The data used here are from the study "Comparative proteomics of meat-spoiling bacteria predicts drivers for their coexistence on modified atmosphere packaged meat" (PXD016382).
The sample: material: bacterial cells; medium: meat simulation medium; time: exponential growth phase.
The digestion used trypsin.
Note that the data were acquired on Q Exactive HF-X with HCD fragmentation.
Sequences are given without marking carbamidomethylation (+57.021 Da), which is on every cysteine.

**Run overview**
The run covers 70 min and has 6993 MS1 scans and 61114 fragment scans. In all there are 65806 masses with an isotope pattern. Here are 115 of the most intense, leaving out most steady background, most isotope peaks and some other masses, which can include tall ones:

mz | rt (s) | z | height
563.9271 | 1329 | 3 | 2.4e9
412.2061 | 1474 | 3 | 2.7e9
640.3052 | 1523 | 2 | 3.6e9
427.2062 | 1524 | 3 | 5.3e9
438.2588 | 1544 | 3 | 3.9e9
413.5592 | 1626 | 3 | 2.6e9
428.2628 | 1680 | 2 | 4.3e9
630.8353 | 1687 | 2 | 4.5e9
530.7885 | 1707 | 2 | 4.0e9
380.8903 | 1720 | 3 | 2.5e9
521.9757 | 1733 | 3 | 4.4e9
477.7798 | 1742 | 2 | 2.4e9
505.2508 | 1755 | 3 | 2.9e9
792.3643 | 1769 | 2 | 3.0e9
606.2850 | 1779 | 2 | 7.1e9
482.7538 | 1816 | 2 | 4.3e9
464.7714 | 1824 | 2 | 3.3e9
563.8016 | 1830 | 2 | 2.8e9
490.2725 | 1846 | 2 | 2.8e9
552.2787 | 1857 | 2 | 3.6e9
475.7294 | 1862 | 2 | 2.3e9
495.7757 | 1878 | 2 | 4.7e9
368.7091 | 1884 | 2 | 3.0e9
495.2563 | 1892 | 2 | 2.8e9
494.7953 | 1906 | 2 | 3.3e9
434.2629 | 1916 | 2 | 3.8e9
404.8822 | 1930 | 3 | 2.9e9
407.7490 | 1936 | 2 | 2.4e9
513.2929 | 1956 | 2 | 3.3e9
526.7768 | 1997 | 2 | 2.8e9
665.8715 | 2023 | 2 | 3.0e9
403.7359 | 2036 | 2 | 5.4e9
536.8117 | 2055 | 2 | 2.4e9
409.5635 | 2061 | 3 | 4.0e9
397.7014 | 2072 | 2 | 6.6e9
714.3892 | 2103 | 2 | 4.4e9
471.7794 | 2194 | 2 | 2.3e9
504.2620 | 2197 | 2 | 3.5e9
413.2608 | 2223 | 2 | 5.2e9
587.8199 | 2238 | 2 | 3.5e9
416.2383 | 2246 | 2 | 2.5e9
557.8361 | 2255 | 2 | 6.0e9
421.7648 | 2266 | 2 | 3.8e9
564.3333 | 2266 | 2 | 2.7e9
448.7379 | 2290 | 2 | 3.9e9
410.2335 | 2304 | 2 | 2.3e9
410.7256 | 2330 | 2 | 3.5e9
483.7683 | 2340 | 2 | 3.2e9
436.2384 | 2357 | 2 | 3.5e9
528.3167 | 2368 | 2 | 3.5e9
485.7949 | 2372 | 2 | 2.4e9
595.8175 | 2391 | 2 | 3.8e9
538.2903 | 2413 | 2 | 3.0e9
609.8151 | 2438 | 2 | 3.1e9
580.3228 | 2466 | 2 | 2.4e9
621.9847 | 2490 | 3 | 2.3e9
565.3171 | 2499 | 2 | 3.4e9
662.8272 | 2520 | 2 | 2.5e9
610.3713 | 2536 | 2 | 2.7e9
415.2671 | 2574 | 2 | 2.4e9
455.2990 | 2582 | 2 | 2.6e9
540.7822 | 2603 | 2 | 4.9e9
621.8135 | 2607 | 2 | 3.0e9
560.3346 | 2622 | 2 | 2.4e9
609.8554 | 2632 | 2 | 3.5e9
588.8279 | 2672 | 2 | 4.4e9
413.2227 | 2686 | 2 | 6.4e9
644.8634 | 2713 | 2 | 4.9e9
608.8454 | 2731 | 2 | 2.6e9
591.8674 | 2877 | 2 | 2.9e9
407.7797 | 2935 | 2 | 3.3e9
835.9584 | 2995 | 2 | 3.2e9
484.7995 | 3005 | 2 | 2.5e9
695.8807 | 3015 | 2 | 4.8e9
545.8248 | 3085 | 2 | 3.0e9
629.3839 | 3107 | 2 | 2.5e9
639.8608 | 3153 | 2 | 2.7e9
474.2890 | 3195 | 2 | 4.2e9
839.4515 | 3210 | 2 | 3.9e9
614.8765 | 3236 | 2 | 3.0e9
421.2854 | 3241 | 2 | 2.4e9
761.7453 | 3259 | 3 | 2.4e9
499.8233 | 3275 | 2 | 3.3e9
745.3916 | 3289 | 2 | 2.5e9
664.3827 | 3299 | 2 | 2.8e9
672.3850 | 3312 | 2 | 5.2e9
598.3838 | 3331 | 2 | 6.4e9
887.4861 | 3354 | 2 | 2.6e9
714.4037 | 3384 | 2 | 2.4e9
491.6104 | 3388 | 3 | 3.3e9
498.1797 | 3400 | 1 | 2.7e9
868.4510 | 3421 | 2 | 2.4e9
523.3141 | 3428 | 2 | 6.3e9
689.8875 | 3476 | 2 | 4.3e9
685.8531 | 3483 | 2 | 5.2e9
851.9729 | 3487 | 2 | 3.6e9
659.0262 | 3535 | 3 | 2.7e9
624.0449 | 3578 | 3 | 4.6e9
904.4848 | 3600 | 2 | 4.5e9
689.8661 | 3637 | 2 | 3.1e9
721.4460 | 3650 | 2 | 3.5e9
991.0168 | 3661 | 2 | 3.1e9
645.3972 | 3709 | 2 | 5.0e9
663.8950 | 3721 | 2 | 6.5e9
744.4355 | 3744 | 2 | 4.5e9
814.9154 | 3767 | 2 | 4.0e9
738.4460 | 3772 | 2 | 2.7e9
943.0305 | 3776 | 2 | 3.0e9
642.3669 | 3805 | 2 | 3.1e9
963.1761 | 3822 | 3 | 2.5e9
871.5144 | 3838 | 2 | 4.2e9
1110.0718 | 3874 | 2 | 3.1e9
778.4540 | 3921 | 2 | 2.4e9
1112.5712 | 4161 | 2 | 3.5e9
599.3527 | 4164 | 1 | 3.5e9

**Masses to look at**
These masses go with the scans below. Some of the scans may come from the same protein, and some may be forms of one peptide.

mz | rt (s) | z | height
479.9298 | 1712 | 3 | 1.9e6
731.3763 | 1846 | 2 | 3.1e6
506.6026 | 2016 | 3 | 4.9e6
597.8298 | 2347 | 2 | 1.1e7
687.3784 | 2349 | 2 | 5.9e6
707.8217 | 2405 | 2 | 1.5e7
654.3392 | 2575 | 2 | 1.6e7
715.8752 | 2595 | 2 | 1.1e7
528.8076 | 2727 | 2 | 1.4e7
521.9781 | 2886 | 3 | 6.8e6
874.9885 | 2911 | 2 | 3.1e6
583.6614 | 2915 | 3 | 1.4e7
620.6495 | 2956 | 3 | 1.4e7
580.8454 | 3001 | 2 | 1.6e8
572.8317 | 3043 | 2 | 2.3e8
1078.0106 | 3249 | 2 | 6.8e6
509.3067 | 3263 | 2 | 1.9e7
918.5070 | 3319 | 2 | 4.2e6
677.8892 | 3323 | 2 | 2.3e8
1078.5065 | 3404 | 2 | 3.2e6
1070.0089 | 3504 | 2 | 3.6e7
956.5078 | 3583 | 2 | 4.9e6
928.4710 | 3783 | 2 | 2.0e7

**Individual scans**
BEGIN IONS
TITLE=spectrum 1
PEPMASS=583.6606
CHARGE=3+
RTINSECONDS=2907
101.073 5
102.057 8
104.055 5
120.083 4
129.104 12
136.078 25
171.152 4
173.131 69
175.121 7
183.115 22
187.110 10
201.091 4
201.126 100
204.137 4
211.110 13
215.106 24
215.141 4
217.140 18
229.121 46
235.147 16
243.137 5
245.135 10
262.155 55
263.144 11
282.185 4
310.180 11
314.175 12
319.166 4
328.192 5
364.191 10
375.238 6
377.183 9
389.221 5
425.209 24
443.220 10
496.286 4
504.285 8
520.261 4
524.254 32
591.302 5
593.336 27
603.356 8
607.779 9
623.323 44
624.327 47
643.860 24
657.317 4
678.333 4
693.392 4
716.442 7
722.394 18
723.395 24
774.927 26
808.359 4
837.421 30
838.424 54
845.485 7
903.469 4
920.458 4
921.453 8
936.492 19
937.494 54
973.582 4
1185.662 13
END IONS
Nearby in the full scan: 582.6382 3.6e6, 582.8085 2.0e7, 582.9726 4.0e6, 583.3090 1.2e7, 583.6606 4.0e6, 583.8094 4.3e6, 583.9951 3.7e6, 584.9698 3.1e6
Sequence: TVYVTPDKELVESLR - confident, 98%
Protein: Rqc2 homolog RqcH (rqcH, A0A2R8A0A1)
Fragment assignments:
102.06,E immonium
136.08,Y immonium
173.13,a2
175.12,y1
183.12,b2-H2O
201.13,b2
364.19,b3
375.24,y3
504.29,y4
593.34,y10^2
603.36,y5
643.86,y11^2
693.39,y12^2
716.44,y6
774.93,y13^2
845.49,y7
973.58,y8
1185.66,y10
Probable co-eluting peptide: EVVDVVFDSR (2+), giving b2 229.12, y2 262.16, b3 328.19, y3 377.18, b4 443.22, y4 524.25, y5 623.32, y6 722.39, y7 837.42, y8 936.49

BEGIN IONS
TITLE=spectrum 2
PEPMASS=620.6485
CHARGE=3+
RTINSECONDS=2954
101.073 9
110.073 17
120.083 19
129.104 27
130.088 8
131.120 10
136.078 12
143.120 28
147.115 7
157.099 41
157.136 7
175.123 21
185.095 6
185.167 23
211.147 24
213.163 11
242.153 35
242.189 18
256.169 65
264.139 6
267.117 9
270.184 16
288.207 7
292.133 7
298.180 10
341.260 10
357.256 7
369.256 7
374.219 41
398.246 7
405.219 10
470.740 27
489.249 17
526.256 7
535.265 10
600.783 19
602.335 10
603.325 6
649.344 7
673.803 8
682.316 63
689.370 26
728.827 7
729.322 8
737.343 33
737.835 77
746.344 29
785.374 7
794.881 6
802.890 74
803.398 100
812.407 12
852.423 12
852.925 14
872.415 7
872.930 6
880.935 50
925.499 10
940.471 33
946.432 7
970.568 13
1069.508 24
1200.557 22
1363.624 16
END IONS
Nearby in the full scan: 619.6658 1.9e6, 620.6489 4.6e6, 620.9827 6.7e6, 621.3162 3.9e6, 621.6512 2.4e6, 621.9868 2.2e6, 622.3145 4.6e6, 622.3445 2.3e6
Sequence: VGVLQYMEHNSLDQAR - confident, 99%
Protein: ABC transporter substrate-binding protein (CKN69_12785, A0A7Z8CX31)
Fragment assignments:
101.07,Q immonium
110.07,H immonium
129.10,a2
136.08,Y immonium
157.10,b2
175.12,y1
185.17,int(VL-CO)
213.16,int(VL)
242.15,int(LQ)
256.17,b3
264.14,int(QY-CO)
270.18,int(GVL)
292.13,int(QY)
341.26,a4
369.26,b4
374.22,y3
398.25,int(GVLQ)
405.22,int(LQY)
470.74,y8^2
489.25,y4
526.26,y9-H2O^2
535.27,y9^2
600.78,y10^2
602.34,y5
673.80,y11-NH3^2
682.32,y11^2
689.37,y6
737.34,y12-H2O^2
737.84,y12-NH3^2
746.34,y12^2
802.89,y13^2
803.40,y13^2+i
852.42,y14^2
852.93,y14^2+i
872.42,y15-NH3^2
880.94,y15^2
940.47,y8
1069.51,y9
1200.56,y10
1363.62,y11

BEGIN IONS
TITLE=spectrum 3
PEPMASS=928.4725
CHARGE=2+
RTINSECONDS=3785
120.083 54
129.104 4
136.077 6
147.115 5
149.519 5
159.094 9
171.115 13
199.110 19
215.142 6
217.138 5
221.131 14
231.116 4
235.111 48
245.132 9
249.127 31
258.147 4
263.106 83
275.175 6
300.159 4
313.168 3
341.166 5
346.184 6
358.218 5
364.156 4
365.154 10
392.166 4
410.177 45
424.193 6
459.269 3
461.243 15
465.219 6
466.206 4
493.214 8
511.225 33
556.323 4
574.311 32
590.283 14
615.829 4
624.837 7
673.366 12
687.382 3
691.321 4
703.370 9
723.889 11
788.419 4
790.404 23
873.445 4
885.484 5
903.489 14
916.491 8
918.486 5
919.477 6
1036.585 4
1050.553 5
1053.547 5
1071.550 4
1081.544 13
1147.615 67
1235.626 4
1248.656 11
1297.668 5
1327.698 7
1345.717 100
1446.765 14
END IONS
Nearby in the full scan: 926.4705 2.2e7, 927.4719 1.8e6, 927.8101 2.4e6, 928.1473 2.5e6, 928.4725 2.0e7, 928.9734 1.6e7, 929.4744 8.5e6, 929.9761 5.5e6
Sequence: DFFTPTPFLSLEGEQK - confident, 99%
Protein: Rqc2 homolog RqcH (rqcH, A0A2R8A0A1)
Fragment assignments:
120.08,F immonium
129.10,y1-H2O
147.12,y1
171.12,int(TP-CO)
199.11,int(TP)
217.14,int(PF-CO)
221.13,int(FT-CO)
231.12,int(FT-H2O)
235.11,a2
245.13,int(PF)
249.13,int(FT)
258.15,y2-NH3
263.11,b2
275.18,y2
300.16,int(TPT)
358.22,int(PFL)
392.17,b3-H2O
410.18,b3
459.27,int(TPFL)
461.24,y4
493.21,b4-H2O
511.23,b4
556.32,int(PTPFL)
574.31,y10^2
590.28,y5
615.83,y11-H2O^2
624.84,y11^2
673.37,y12^2
687.38,int(PFLSLE)
691.32,b6-H2O
703.37,y6
723.89,y13^2
788.42,y14-H2O^2
790.40,y7
885.48,y8-H2O
903.49,y8
1050.55,y9
1147.62,y10
1248.66,y11
1327.70,y12-H2O
1345.72,y12
1446.77,y13

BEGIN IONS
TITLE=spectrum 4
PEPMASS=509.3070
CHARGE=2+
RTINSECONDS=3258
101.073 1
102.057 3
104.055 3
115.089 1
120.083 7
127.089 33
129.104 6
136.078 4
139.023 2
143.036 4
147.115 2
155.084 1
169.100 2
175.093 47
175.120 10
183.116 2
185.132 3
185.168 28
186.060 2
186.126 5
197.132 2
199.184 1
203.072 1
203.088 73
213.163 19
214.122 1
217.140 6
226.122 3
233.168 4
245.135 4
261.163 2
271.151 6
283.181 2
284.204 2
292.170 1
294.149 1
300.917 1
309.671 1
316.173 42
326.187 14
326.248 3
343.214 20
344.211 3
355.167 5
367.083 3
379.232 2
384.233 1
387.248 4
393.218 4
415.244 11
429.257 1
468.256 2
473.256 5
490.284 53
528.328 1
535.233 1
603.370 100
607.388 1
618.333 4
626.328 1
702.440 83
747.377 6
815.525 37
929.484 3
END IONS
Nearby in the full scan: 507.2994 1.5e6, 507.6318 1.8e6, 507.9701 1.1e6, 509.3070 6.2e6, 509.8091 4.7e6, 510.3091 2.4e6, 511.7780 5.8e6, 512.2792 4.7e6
Sequence: AMIVIFPAR - confident, 99%
Protein: Folate family ECF transporter S component (MX635_09750, A0AAW8RA92)
Fragment assignments:
104.06,M immonium
120.08,F immonium
169.10,int(PA)
175.09,a2
175.12,y1
185.17,int(IV-CO)
203.09,b2
213.16,int(IV)
217.14,int(MI-CO)
233.17,int(IF-CO)
245.14,int(MI)
261.16,int(IF)
316.17,b3
326.19,y3-NH3
326.25,int(IVI)
343.21,y3
387.25,a4
415.24,b4
429.26,int(IFPA)
473.26,y4-NH3
490.28,y4
528.33,b5
603.37,y5
702.44,y6
815.53,y7

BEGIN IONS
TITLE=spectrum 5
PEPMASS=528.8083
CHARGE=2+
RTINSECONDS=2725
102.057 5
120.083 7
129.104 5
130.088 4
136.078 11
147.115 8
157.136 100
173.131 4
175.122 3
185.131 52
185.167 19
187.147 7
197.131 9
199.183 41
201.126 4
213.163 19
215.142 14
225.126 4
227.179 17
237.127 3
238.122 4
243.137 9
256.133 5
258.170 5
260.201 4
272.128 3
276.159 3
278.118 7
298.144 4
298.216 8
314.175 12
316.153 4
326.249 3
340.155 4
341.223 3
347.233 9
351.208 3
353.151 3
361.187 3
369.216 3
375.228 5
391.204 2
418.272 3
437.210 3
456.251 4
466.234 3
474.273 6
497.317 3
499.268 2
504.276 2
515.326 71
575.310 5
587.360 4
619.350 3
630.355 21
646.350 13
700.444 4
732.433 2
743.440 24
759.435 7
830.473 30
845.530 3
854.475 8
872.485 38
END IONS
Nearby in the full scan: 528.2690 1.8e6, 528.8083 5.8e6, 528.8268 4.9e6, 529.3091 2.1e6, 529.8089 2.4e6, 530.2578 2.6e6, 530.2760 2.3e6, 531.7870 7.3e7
Sequence: ALEIDPASIK - confident, 99%
Protein: ABC transporter substrate-binding protein (CKN69_12785, A0A7Z8CX31)
Fragment assignments:
102.06,E immonium
129.10,y1-H2O
130.09,y1-NH3
147.12,y1
157.14,a2
173.13,int(SI-CO)
185.13,b2
201.13,int(SI)
215.14,int(LE-CO)
225.13,int(LE-H2O)
238.12,int(PAS-H2O)
243.14,int(LE)
256.13,int(PAS)
258.17,y5^2
260.20,y2
314.18,b3
347.23,y3
369.22,int(PASI)
418.27,y4
497.32,y5-H2O
515.33,y5
630.36,y6
743.44,y7
854.48,y8-H2O
872.49,y8
Probable co-eluting peptide: LIAIAAEVEK (2+), giving b2 227.18, y2 276.16, b3 298.22, y3 375.23, y4 504.28, y5 575.31, y6 646.35, y7 759.44, y8 830.47

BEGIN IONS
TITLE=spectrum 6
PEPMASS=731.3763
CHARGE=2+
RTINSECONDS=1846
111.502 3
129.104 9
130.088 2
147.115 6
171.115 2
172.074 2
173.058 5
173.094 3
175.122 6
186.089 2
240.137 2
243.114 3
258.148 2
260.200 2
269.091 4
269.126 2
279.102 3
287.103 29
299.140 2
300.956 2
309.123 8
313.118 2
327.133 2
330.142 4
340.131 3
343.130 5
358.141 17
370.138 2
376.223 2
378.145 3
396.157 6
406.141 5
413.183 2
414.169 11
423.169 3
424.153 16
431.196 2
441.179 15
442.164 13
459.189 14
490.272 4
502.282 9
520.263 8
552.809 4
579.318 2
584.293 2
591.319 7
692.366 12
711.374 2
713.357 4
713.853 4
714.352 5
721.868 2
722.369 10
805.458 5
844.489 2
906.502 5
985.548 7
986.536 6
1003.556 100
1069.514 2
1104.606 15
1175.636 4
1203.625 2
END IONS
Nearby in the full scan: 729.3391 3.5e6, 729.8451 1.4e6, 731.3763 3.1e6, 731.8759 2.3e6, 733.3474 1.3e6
Sequence: DGNATPTLTTNTQK - confident, 99%
Protein: Rqc2 homolog RqcH (rqcH, A0A2R8A0A1)
Fragment assignments:
129.10,y1-H2O
130.09,y1-NH3
147.12,y1
172.07,int(GN)
173.06,b2
173.09,int(AT)
186.09,int(NA)
243.11,int(GNA)
258.15,y2-NH3
269.09,b3-H2O
287.10,b3
340.13,b4-H2O
358.14,b4
376.22,y3
431.20,a5
441.18,b5-H2O
442.16,b5-NH3
459.19,b5
490.27,y4
502.28,y9^2
552.81,y10^2
579.32,y11-H2O^2
591.32,y5
692.37,y6
722.37,parent-H2O^2
805.46,y7
906.50,y8
985.55,y9-H2O
986.54,y9-NH3
1003.56,y9
1104.61,y10
1175.64,y11

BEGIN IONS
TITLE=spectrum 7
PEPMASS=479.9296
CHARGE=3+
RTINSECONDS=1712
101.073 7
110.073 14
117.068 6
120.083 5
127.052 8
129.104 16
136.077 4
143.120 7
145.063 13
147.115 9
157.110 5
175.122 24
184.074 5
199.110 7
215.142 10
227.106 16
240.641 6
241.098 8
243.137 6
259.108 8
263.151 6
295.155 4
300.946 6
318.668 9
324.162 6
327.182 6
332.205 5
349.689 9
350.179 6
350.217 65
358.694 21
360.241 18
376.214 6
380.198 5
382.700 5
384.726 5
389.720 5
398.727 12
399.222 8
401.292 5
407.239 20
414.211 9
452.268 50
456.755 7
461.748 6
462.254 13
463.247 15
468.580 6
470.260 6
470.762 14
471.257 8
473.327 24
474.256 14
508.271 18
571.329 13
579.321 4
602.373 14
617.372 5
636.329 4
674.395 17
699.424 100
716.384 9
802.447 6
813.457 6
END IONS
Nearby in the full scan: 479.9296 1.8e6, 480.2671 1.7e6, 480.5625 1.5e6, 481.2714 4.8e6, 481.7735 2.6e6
Sequence: DRVHQQGSELIR - confident, 99%
Protein: Rqc2 homolog RqcH (rqcH, A0A2R8A0A1)
Fragment assignments:
101.07,Q immonium
110.07,H immonium
157.11,y1-H2O
175.12,y1
318.67,b5^2
382.70,b6^2
401.29,y3
456.76,y8-H2O^2
474.26,parent-NH3^3
508.27,b4
617.37,y5
636.33,b5
674.40,y6
802.45,y7

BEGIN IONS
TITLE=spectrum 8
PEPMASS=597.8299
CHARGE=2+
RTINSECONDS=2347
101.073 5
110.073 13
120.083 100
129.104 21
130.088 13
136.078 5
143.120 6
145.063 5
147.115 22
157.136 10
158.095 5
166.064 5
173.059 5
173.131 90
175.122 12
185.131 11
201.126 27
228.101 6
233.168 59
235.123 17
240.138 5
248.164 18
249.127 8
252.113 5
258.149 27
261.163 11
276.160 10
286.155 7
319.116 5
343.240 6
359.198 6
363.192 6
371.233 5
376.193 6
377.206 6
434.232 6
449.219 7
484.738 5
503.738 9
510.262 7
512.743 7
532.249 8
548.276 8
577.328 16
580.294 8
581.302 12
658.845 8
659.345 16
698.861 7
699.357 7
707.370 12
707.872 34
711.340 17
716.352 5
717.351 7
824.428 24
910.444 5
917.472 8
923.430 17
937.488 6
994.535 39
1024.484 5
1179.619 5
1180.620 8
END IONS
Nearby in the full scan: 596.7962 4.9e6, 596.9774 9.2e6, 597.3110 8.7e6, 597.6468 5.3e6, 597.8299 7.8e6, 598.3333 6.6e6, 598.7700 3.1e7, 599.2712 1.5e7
Sequence: TVGIIYNASEK - confident, 99%
Protein: ABC transporter substrate-binding protein (CKN69_12785, A0A7Z8CX31)
Fragment assignments:
129.10,y1-H2O
130.09,y1-NH3
136.08,Y immonium
147.12,y1
173.13,a2
201.13,b2
240.14,b3-H2O
258.15,b3
276.16,y2
343.24,a4
363.19,y3
371.23,b4
434.23,y4
548.28,y5
711.34,y6
824.43,y7
994.54,y9
Probable co-eluting peptide: FIDPHNKNELASFEK (3+), giving b2 261.16, b3 376.19, y4 510.26, y5 581.30, y10 1179.62

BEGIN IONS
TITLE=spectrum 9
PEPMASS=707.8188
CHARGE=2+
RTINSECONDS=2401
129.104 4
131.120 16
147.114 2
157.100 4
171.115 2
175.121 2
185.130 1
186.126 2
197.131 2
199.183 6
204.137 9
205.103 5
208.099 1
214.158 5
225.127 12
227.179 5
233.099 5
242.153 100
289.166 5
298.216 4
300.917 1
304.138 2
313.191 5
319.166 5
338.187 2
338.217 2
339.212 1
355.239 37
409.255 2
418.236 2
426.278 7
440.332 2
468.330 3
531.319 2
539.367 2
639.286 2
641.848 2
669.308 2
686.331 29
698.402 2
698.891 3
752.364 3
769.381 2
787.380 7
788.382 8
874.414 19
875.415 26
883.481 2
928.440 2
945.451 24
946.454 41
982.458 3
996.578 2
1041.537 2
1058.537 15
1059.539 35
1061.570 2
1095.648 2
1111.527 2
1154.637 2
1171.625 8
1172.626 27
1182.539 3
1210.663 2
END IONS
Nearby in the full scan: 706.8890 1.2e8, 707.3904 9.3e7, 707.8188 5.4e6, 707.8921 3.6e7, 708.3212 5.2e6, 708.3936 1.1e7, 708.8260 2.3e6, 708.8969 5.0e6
Sequence: TMAETELADDYR - fairly confident, 90%
Protein: Rqc2 homolog RqcH (rqcH, A0A2R8A0A1)
Fragment assignments:
175.12,y1
205.10,a2
233.10,b2
304.14,b3
338.19,y2
639.29,y5
752.36,y6
982.46,y8
1111.53,y9
1182.54,y10
Probable co-eluting peptide: LQIIASTPGNENR (2+), giving b2 242.15, y2 289.17, b3 355.24, y6 686.33, y7 787.38, y8 874.41, y9 945.45, y10 1058.54, y11 1171.63

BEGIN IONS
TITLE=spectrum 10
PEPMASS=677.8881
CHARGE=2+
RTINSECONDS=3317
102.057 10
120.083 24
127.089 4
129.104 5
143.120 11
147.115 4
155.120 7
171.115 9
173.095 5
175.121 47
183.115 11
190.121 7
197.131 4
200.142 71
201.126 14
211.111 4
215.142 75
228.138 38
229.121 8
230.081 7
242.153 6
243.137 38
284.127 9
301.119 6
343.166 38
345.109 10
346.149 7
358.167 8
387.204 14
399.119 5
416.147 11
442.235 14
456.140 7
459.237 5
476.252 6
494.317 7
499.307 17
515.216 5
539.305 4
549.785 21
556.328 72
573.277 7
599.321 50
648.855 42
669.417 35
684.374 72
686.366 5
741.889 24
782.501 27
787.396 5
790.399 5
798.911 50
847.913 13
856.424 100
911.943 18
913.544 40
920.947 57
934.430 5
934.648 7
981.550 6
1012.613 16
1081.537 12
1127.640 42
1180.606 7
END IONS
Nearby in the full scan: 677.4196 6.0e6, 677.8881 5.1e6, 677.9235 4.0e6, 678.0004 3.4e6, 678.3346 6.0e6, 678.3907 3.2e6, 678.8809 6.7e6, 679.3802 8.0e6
Sequence: NIDVMLLGPQVR - confident, 99%
Protein: PTS sugar transporter subunit IIB (CKN69_01825, A0A5F0MI38)
Fragment assignments:
175.12,y1
200.14,a2
211.11,b2-NH3
228.14,b2
343.17,b3
346.15,int(DVM)
442.24,b4
459.24,int(IDVM)
499.31,y4
539.31,y5-NH3
556.33,y5
573.28,b5
669.42,y6
686.37,b6
782.50,y7
913.54,y8
1012.61,y9
1127.64,y10

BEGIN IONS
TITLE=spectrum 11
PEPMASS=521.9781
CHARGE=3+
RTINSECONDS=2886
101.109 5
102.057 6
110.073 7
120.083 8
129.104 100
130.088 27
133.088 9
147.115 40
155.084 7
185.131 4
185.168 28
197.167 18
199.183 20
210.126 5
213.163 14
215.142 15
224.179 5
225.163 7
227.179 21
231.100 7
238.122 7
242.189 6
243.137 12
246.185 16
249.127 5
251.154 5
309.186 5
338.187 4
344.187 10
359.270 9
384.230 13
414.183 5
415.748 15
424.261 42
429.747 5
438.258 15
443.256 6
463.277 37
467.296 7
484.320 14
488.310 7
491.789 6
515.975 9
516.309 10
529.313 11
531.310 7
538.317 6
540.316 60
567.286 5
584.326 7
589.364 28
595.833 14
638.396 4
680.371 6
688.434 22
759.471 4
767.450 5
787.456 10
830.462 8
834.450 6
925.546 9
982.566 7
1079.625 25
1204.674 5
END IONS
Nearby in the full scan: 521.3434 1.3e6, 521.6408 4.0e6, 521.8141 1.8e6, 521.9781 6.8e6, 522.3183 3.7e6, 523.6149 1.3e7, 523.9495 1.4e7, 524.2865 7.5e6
Sequence: no confident match

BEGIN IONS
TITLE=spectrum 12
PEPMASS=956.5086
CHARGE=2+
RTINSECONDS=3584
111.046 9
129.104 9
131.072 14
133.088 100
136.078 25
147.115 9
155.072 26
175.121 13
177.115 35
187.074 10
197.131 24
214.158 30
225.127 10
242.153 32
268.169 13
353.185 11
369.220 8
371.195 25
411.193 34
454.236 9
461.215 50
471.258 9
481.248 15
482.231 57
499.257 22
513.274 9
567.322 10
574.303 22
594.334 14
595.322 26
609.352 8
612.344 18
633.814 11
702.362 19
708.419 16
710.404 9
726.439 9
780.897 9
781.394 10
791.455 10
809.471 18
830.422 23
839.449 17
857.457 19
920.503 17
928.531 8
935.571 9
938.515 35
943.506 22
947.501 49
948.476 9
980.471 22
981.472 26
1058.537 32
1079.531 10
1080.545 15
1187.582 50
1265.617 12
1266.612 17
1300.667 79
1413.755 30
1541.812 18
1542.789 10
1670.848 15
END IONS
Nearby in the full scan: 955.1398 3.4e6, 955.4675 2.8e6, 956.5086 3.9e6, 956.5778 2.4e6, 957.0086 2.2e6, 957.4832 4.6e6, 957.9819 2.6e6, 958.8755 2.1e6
Sequence: QLEGAILEDIQQIGNDR - confident, 99%
Protein: Rqc2 homolog RqcH (rqcH, A0A2R8A0A1)
Fragment assignments:
175.12,y1
187.07,int(EG)
214.16,a2
225.13,b2-NH3
242.15,b2
353.19,b3-H2O
371.20,b3
411.19,b4-NH3
461.22,y4
481.25,b5-H2O
482.23,b5-NH3
499.26,b5
574.30,y5
594.33,b6-H2O
595.32,b6-NH3
612.34,b6
702.36,y6
830.42,y7
943.51,y8
947.50,parent-H2O^2
1058.54,y9
1187.58,y10
1300.67,y11
1413.76,y12
1541.81,y14
1670.85,y15

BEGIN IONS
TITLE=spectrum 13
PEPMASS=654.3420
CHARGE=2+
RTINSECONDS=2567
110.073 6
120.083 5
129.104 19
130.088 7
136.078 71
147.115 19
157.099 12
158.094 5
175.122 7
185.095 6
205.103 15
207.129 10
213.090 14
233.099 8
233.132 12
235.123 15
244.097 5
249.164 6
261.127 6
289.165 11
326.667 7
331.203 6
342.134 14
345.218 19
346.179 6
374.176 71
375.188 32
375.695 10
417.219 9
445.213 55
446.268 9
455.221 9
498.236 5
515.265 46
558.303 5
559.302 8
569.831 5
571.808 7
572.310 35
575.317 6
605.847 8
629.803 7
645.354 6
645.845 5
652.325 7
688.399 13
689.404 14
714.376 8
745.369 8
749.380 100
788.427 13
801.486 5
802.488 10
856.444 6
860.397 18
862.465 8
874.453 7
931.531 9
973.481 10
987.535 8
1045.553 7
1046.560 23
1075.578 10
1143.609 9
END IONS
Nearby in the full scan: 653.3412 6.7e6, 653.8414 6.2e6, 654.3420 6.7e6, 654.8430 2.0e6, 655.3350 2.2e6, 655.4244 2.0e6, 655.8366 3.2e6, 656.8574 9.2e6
Sequence: TMSTVGEIAEAAK - fairly confident, 90%
Protein: ABC transporter substrate-binding protein (CKN69_12785, A0A7Z8CX31)
Fragment assignments:
130.09,y1-NH3
147.12,y1
205.10,a2
233.10,b2
714.38,y7-NH3
788.43,y8
1075.58,y11

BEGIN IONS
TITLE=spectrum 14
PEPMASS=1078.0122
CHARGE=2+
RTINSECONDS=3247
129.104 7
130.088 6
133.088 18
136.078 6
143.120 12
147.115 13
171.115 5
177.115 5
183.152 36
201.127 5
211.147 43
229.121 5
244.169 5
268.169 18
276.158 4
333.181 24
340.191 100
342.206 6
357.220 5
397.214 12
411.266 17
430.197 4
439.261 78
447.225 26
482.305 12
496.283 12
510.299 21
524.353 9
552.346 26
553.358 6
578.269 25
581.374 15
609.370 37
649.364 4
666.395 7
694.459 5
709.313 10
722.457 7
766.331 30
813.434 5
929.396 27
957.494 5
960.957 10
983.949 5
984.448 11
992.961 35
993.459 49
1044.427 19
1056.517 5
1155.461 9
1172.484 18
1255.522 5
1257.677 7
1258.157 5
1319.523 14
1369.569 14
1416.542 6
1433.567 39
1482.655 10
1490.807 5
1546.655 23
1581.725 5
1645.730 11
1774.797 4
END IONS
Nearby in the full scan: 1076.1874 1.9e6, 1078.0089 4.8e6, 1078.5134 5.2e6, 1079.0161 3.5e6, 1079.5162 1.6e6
Sequence: GIPLEVINM(ox)QDYGMMNGEK - confident, 99%
Protein: PTS sugar transporter subunit IIB (CKN69_01825, A0A5F0MI38)
Fragment assignments:
129.10,y1-H2O
130.09,y1-NH3
136.08,Y immonium
143.12,a2
147.12,y1
171.12,b2
183.15,int(IP-CO)
201.13,int(EV-CO)
211.15,int(IP)
229.12,int(EV)
268.17,b3
276.16,y2
333.18,y3
340.19,int(PLE)
342.21,int(LEV)
430.20,y4-NH3
439.26,int(PLEV)
447.23,y4
482.31,a5
510.30,b5
552.35,int(PLEVI)
578.27,y5
581.37,a6
609.37,b6
666.40,int(PLEVIN)
694.46,a7
709.31,y6
722.46,b7
766.33,y7
929.40,y8
960.96,y17-CH4SO^2
983.95,y17-H2O^2
984.45,y17-NH3^2
992.96,y17^2
993.46,y17^2+i
1044.43,y9
1155.46,y10-NH3
1172.48,y10
1255.52,y11-CH4SO
1319.52,y11
1369.57,y12-CH4SO
1416.54,y12-NH3
1433.57,y12
1482.66,y13-CH4SO
1546.66,y13
1581.73,y14-CH4SO
1645.73,y14

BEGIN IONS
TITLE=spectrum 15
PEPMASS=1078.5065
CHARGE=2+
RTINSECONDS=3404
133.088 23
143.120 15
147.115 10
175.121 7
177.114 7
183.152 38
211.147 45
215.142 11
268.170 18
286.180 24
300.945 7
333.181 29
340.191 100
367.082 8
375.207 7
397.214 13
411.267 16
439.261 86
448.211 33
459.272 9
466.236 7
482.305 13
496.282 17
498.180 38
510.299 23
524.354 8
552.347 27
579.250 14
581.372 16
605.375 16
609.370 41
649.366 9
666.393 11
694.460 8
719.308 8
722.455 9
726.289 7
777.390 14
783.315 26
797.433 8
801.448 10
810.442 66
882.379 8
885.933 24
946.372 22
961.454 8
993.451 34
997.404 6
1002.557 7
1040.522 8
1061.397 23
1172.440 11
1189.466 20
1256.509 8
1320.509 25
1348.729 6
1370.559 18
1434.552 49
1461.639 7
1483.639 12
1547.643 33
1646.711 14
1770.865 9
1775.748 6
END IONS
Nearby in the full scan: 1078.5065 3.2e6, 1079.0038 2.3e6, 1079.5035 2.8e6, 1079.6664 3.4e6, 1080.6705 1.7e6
Against scan 14, this peptide measures about 0.99 Da heavier. Shared peaks include scan 14's b3, b5, b6, b7, y1 and y3. Shifted by that mass: that scan's y4 to 448.21, y5 to 579.25, y11 to 1320.51, y12 to 1434.55, y13 to 1547.64.
Sequence: GIPLEVINMQDYGM(ox)MN(deam)GEK - fairly confident, 95%
Protein: PTS sugar transporter subunit IIB (CKN69_01825, A0A5F0MI38)
Fragment assignments:
143.12,a2
147.12,y1
268.17,b3
333.18,y3
340.19,int(PLE)
439.26,int(PLEV)
448.21,y4
482.31,a5
510.30,b5
552.35,int(PLEVI)
579.25,y5
581.37,a6
609.37,b6
666.39,int(PLEVIN)
694.46,a7
719.31,y7-CH4SO
722.46,b7
726.29,y6
783.32,y7
882.38,y8-CH4SO
946.37,y8
961.45,y17-CH4SO^2
993.45,y17^2
997.40,y9-CH4SO
1061.40,y9
1172.44,y10-NH3
1189.47,y10
1256.51,y11-CH4SO
1320.51,y11
1370.56,y12-CH4SO
1434.55,y12
1483.64,y13-CH4SO
1547.64,y13
1646.71,y14
1775.75,y15

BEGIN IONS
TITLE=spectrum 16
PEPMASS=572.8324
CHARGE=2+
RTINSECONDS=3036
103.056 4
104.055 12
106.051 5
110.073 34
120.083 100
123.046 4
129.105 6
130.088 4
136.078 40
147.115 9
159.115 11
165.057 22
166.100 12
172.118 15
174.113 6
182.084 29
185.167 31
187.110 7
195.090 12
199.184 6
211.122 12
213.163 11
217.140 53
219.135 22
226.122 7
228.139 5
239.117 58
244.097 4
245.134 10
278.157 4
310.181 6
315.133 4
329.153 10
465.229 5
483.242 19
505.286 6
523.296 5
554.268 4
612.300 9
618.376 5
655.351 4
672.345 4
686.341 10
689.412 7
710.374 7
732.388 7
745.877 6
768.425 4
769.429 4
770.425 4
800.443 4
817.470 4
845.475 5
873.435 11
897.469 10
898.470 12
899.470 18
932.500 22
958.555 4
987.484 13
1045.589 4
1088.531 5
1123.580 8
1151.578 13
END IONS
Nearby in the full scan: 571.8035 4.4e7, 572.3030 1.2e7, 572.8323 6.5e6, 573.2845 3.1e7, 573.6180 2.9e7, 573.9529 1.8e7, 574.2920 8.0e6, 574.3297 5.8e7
Sequence: VLDQALNLMK - confident, 99%
Protein: PTS sugar transporter subunit IIB (CKN69_01825, A0A5F0MI38)
Fragment assignments:
104.06,M immonium
129.11,y1-H2O
130.09,y1-NH3
147.12,y1
185.17,a2
213.16,b2
278.16,y2
310.18,b3-H2O
505.29,y4
523.30,y9^2
618.38,y5
689.41,y6
800.44,y7-NH3
817.47,y7
932.50,y8
1045.59,y9

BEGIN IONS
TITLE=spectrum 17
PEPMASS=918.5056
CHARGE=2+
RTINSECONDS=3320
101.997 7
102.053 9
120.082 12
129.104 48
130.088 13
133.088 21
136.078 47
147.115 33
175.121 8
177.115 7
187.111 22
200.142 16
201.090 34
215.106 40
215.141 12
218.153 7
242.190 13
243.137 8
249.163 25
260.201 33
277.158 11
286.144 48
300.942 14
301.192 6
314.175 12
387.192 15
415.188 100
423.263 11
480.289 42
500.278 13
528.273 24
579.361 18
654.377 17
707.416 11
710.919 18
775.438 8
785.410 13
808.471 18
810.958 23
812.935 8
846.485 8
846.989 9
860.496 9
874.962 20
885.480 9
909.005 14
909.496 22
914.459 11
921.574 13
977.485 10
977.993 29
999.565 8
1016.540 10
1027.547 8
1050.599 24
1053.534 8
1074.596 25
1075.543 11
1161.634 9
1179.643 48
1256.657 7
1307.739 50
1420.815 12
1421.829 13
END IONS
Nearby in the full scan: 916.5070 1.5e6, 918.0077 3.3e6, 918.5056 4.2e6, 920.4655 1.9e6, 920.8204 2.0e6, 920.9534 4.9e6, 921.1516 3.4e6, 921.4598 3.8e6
Sequence: DVAEIKEELTQVGYLK picked at isotope +1 - confident, 99%
Protein: Rqc2 homolog RqcH (rqcH, A0A2R8A0A1)
Fragment assignments:
129.10,y1-H2O
130.09,y1-NH3
136.08,Y immonium
147.12,y1
187.11,a2
201.09,int(AE)
215.11,b2
215.14,int(LT)
242.19,y2-H2O
243.14,int(EI)
249.16,int(YL-CO)
260.20,y2
277.16,int(YL)
286.14,b3
314.18,int(AEI)
387.19,a4
415.19,b4
423.26,y3
480.29,y4
500.28,a5
528.27,b5
579.36,y5
654.38,y11^2
707.42,y6
710.92,y12^2
775.44,y13^2
785.41,b7
808.47,y7
810.96,y14^2
860.50,y15^2
909.01,parent-H2O^2
909.50,parent-NH3^2
914.46,b8
1027.55,b9
1050.60,y9
1161.63,y10-H2O
1179.64,y10
1256.66,b11
1307.74,y11
1420.82,y12
1421.83,y12+i

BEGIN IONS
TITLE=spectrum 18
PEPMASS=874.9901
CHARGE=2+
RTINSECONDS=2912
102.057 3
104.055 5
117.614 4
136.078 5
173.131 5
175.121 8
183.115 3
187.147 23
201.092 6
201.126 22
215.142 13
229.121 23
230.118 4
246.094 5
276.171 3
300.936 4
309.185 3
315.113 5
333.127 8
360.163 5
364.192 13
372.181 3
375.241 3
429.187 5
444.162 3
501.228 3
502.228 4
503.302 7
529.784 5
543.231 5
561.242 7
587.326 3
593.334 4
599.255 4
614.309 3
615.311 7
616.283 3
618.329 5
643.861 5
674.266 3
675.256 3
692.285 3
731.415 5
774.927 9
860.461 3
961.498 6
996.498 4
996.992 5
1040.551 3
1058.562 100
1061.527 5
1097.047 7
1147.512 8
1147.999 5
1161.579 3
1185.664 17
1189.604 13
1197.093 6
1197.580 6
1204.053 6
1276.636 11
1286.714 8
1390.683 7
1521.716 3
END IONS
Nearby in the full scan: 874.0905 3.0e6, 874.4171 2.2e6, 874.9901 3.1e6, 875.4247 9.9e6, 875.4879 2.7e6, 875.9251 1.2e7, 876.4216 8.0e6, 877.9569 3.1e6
The same neutral mass as scan 1, at another charge and at about the same time. The peaks in common include scan 1's b2, b3, y1, y3, y10, y10^2, y11^2 and y13^2.
Sequence: TVYVTPDKELVESLR - fairly confident, 90%
Protein: Rqc2 homolog RqcH (rqcH, A0A2R8A0A1)
Fragment assignments:
102.06,E immonium
136.08,Y immonium
173.13,a2
175.12,y1
183.12,b2-H2O
201.13,b2
364.19,b3
375.24,y3
593.33,y10^2
643.86,y11^2
774.93,y13^2
1185.66,y10
1286.71,y11
Probable co-eluting peptide: VEMNSMPTELDQVTR (2+), giving b2 229.12, y2 276.17, b3 360.16, y4 503.30, b5 561.24, y5 618.33, b6 692.29, y6 731.42, y7 860.46, y9 1058.56, y10 1189.60, y11 1276.64, y12 1390.68, y13 1521.72

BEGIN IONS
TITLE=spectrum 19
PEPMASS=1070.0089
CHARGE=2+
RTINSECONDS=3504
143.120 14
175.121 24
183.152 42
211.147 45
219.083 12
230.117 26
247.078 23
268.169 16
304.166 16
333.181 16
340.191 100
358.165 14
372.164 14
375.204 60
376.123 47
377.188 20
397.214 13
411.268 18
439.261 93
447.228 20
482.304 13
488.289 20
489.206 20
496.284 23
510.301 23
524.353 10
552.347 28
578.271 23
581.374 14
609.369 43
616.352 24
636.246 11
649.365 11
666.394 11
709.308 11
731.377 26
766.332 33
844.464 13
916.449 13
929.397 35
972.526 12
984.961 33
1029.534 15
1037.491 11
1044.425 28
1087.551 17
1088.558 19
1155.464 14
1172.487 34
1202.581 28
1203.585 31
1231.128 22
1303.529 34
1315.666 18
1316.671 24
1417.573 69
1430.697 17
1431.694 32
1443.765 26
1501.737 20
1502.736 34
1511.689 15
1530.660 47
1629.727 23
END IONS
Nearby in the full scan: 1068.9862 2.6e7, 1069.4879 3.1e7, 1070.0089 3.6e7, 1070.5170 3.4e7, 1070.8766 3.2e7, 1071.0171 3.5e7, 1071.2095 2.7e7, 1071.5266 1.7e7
Against scan 14, the neutral mass is about 16.01 Da lighter. The peaks in common include scan 14's y3, y4, y5, y6, y7, y8, y9 and y10. Shifted by that mass, divided by the ion's charge: scan 14's y11 to 1303.53, y12 to 1417.57, y13 to 1530.66, y14 to 1629.73, y17^2 to 984.96.
Sequence: GIPLEVINMQDYGMMNGEK - fairly confident, 90%
Protein: PTS sugar transporter subunit IIB (CKN69_01825, A0A5F0MI38)
Fragment assignments:
143.12,a2
268.17,b3
333.18,y3
340.19,int(PLE)
439.26,int(PLEV)
447.23,y4
482.30,a5
510.30,b5
552.35,int(PLEVI)
578.27,y5
581.37,a6
609.37,b6
666.39,int(PLEVIN)
709.31,y6
766.33,y7
929.40,y8
984.96,y17^2
1044.43,y9
1155.46,y10-NH3
1172.49,y10
1303.53,y11
1417.57,y12
1530.66,y13
1629.73,y14
Probable co-eluting peptide: TQFVCIPTTSGTGSEVTPFAVITDSETHVK (3+), giving b2 230.12, b3 377.19, y8 916.45, y9 1029.53, y13 1443.77

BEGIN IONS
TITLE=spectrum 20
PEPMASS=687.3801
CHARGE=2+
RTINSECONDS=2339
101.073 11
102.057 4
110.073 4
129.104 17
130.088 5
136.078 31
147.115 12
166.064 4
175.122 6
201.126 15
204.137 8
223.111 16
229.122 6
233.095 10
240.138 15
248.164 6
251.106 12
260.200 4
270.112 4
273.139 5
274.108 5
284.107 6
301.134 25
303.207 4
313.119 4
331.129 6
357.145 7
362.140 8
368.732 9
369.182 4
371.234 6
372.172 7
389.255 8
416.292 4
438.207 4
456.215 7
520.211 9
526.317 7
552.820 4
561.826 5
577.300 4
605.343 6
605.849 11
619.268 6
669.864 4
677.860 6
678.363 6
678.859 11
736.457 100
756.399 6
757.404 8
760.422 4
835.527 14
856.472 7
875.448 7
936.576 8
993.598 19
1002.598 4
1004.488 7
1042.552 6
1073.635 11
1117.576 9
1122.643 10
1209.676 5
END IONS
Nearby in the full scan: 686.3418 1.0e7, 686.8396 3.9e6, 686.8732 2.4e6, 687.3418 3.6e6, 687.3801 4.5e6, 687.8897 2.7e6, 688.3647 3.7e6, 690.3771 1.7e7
Sequence: YHATDGTVILVGK - fairly confident, 90%
Protein: Rqc2 homolog RqcH (rqcH, A0A2R8A0A1)
Fragment assignments:
110.07,H immonium
129.10,y1-H2O
130.09,y1-NH3
136.08,Y immonium
147.12,y1
204.14,y2
273.14,a2
274.11,int(TDG)
301.13,b2
303.21,y3
371.23,int(GTVI)
372.17,b3
416.29,y4
605.85,y12^2
1002.60,y10
1073.64,y11

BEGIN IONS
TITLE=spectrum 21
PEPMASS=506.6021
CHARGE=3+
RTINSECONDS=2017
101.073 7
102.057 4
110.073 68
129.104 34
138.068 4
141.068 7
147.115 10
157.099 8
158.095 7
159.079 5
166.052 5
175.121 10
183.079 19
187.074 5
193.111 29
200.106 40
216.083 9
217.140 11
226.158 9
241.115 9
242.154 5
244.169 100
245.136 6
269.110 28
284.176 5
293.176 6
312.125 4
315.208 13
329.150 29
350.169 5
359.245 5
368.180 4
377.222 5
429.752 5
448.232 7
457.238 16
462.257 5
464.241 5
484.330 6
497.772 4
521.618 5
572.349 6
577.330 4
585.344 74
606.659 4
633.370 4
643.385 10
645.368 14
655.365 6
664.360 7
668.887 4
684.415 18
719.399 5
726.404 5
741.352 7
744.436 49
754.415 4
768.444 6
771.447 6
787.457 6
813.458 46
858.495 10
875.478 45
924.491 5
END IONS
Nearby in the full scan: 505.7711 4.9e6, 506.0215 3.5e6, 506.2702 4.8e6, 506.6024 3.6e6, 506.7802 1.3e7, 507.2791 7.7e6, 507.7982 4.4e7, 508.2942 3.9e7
Sequence: GEAKPEELSIETSK - fairly confident, 90%
Protein: ABC transporter substrate-binding protein (CKN69_12785, A0A7Z8CX31)
Fragment assignments:
102.06,E immonium
129.10,y1-H2O
147.12,y1
159.08,a2
187.07,b2
464.24,y4
577.33,y5
664.36,y6
741.35,b7
Probable co-eluting peptide: AQEVPEAIR (2+), giving y1 175.12, b2 200.11, b3 329.15, y3 359.25, y5 585.34, y6 684.42, y7 813.46

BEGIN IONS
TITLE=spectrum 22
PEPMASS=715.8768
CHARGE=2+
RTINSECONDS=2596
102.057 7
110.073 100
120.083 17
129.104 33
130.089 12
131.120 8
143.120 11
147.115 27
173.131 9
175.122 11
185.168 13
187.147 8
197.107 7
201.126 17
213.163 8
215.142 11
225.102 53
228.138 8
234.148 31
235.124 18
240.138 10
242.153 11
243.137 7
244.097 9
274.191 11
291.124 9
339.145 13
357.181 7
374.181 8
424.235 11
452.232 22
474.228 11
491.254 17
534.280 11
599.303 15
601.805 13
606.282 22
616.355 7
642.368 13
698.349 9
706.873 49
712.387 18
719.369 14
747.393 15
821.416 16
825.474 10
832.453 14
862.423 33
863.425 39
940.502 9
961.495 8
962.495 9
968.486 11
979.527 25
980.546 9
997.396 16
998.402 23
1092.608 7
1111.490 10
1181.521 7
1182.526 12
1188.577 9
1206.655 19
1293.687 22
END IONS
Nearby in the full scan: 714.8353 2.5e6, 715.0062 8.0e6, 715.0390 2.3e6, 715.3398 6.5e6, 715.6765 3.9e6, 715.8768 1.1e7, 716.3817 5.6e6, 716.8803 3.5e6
Sequence: HSNIFLIDQESK - confident, 99%
Protein: Rqc2 homolog RqcH (rqcH, A0A2R8A0A1)
Fragment assignments:
102.06,E immonium
110.07,H immonium
120.08,F immonium
129.10,y1-H2O
130.09,y1-NH3
147.12,y1
197.11,a2
225.10,b2
228.14,int(NI)
234.15,y2
244.10,int(DQ)
339.15,b3
357.18,int(IDQ)
424.24,a4
452.23,b4
474.23,y4-NH3
491.25,y4
599.30,b5
606.28,y5
706.87,parent-H2O^2
712.39,b6
719.37,y6
825.47,b7
832.45,y7
940.50,b8
962.50,y8-NH3
979.53,y8
1092.61,y9
1206.66,y10
1293.69,y11

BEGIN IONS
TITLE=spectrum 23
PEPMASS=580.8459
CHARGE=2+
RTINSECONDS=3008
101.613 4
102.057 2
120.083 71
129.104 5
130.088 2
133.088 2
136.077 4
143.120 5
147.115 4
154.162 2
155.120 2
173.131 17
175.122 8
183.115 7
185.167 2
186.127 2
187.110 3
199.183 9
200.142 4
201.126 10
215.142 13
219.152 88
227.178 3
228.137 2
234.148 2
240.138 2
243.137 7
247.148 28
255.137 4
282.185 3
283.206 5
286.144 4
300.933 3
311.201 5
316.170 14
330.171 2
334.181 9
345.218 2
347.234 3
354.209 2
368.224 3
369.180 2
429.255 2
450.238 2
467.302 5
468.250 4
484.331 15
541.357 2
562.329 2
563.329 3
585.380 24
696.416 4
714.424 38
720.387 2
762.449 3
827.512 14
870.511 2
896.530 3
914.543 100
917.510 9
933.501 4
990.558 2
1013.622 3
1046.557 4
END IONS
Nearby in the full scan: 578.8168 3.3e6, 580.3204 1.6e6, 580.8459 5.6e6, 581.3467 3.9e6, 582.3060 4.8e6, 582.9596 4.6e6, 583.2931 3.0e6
Sequence: FVSIETPIVR - confident, 99%
Protein: Folate family ECF transporter S component (MX635_09750, A0AAW8RA92)
Fragment assignments:
102.06,E immonium
120.08,F immonium
173.13,int(SI-CO)
175.12,y1
183.12,int(SI-H2O)
187.11,int(VS)
201.13,int(SI)
215.14,int(IE-CO)
219.15,a2
243.14,int(IE)
247.15,b2
316.17,b3-H2O
330.17,int(SIE)
334.18,b3
429.26,b4-H2O
467.30,y4-NH3
484.33,y4
585.38,y5
696.42,y6-H2O
714.42,y6
827.51,y7
896.53,y8-H2O
914.54,y8
1013.62,y9
Probable co-eluting peptide: GIDISLVSATGK (2+), giving y1 147.12, b3 286.14, y6 562.33, y8 762.45, y10 990.56

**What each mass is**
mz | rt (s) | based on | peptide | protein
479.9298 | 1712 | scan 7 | DRVHQQGSELIR | rqcH
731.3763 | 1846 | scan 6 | DGNATPTLTTNTQK | rqcH
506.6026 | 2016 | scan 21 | GEAKPEELSIETSK | ABC transporter substrate-binding protein (A0A7Z8CX31)
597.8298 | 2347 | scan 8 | TVGIIYNASEK | ABC transporter substrate-binding protein (A0A7Z8CX31)
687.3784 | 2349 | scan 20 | YHATDGTVILVGK | rqcH
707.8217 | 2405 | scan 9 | TMAETELADDYR | rqcH
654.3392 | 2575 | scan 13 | TMSTVGEIAEAAK | ABC transporter substrate-binding protein (A0A7Z8CX31)
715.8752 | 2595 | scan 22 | HSNIFLIDQESK | rqcH
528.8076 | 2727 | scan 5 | ALEIDPASIK | ABC transporter substrate-binding protein (A0A7Z8CX31)
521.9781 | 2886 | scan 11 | unknown | -
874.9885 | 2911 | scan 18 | TVYVTPDKELVESLR | rqcH
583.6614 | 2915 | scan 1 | TVYVTPDKELVESLR | rqcH
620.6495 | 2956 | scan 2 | VGVLQYMEHNSLDQAR | ABC transporter substrate-binding protein (A0A7Z8CX31)
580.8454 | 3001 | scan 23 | FVSIETPIVR | Folate family ECF transporter S component (A0AAW8RA92)
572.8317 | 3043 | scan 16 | VLDQALNLMK | PTS sugar transporter subunit IIB (A0A5F0MI38)
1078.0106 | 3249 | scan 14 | GIPLEVINM(ox)QDYGMMNGEK | PTS sugar transporter subunit IIB (A0A5F0MI38)
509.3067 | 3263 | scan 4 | AMIVIFPAR | Folate family ECF transporter S component (A0AAW8RA92)
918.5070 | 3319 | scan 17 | DVAEIKEELTQVGYLK picked at isotope +1 | rqcH
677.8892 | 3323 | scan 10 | NIDVMLLGPQVR | PTS sugar transporter subunit IIB (A0A5F0MI38)
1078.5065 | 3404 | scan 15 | GIPLEVINMQDYGM(ox)MN(deam)GEK | PTS sugar transporter subunit IIB (A0A5F0MI38)
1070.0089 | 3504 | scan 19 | GIPLEVINMQDYGMMNGEK | PTS sugar transporter subunit IIB (A0A5F0MI38)
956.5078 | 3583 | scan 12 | QLEGAILEDIQQIGNDR | rqcH
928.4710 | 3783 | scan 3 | DFFTPTPFLSLEGEQK | rqcH

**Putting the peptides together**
- Scans 1, 3, 6, 7, 9, 12, 17, 18, 20 and 22: 9 peptides of Rqc2 homolog RqcH (rqcH, A0A2R8A0A1). These scans cover residues 82-98, 126-137, 236-265, 285-296, 315-326, 417-432, 451-463 and 552-566 of its 568 residues.
- Scans 2, 5, 8, 13 and 21: 5 peptides of ABC transporter substrate-binding protein (CKN69_12785, A0A7Z8CX31). These scans cover residues 41-56, 172-182, 238-250, 290-303 and 316-325 of its 328 residues.
- Scans 4 and 23: 2 peptides of Folate family ECF transporter S component (MX635_09750, A0AAW8RA92). These scans cover residues 27-36 and 133-141 of its 175 residues.
- Scans 10, 14, 15, 16 and 19: 3 peptides of PTS sugar transporter subunit IIB (CKN69_01825, A0A5F0MI38). These scans cover residues 52-63 and 77-105 of its 105 residues.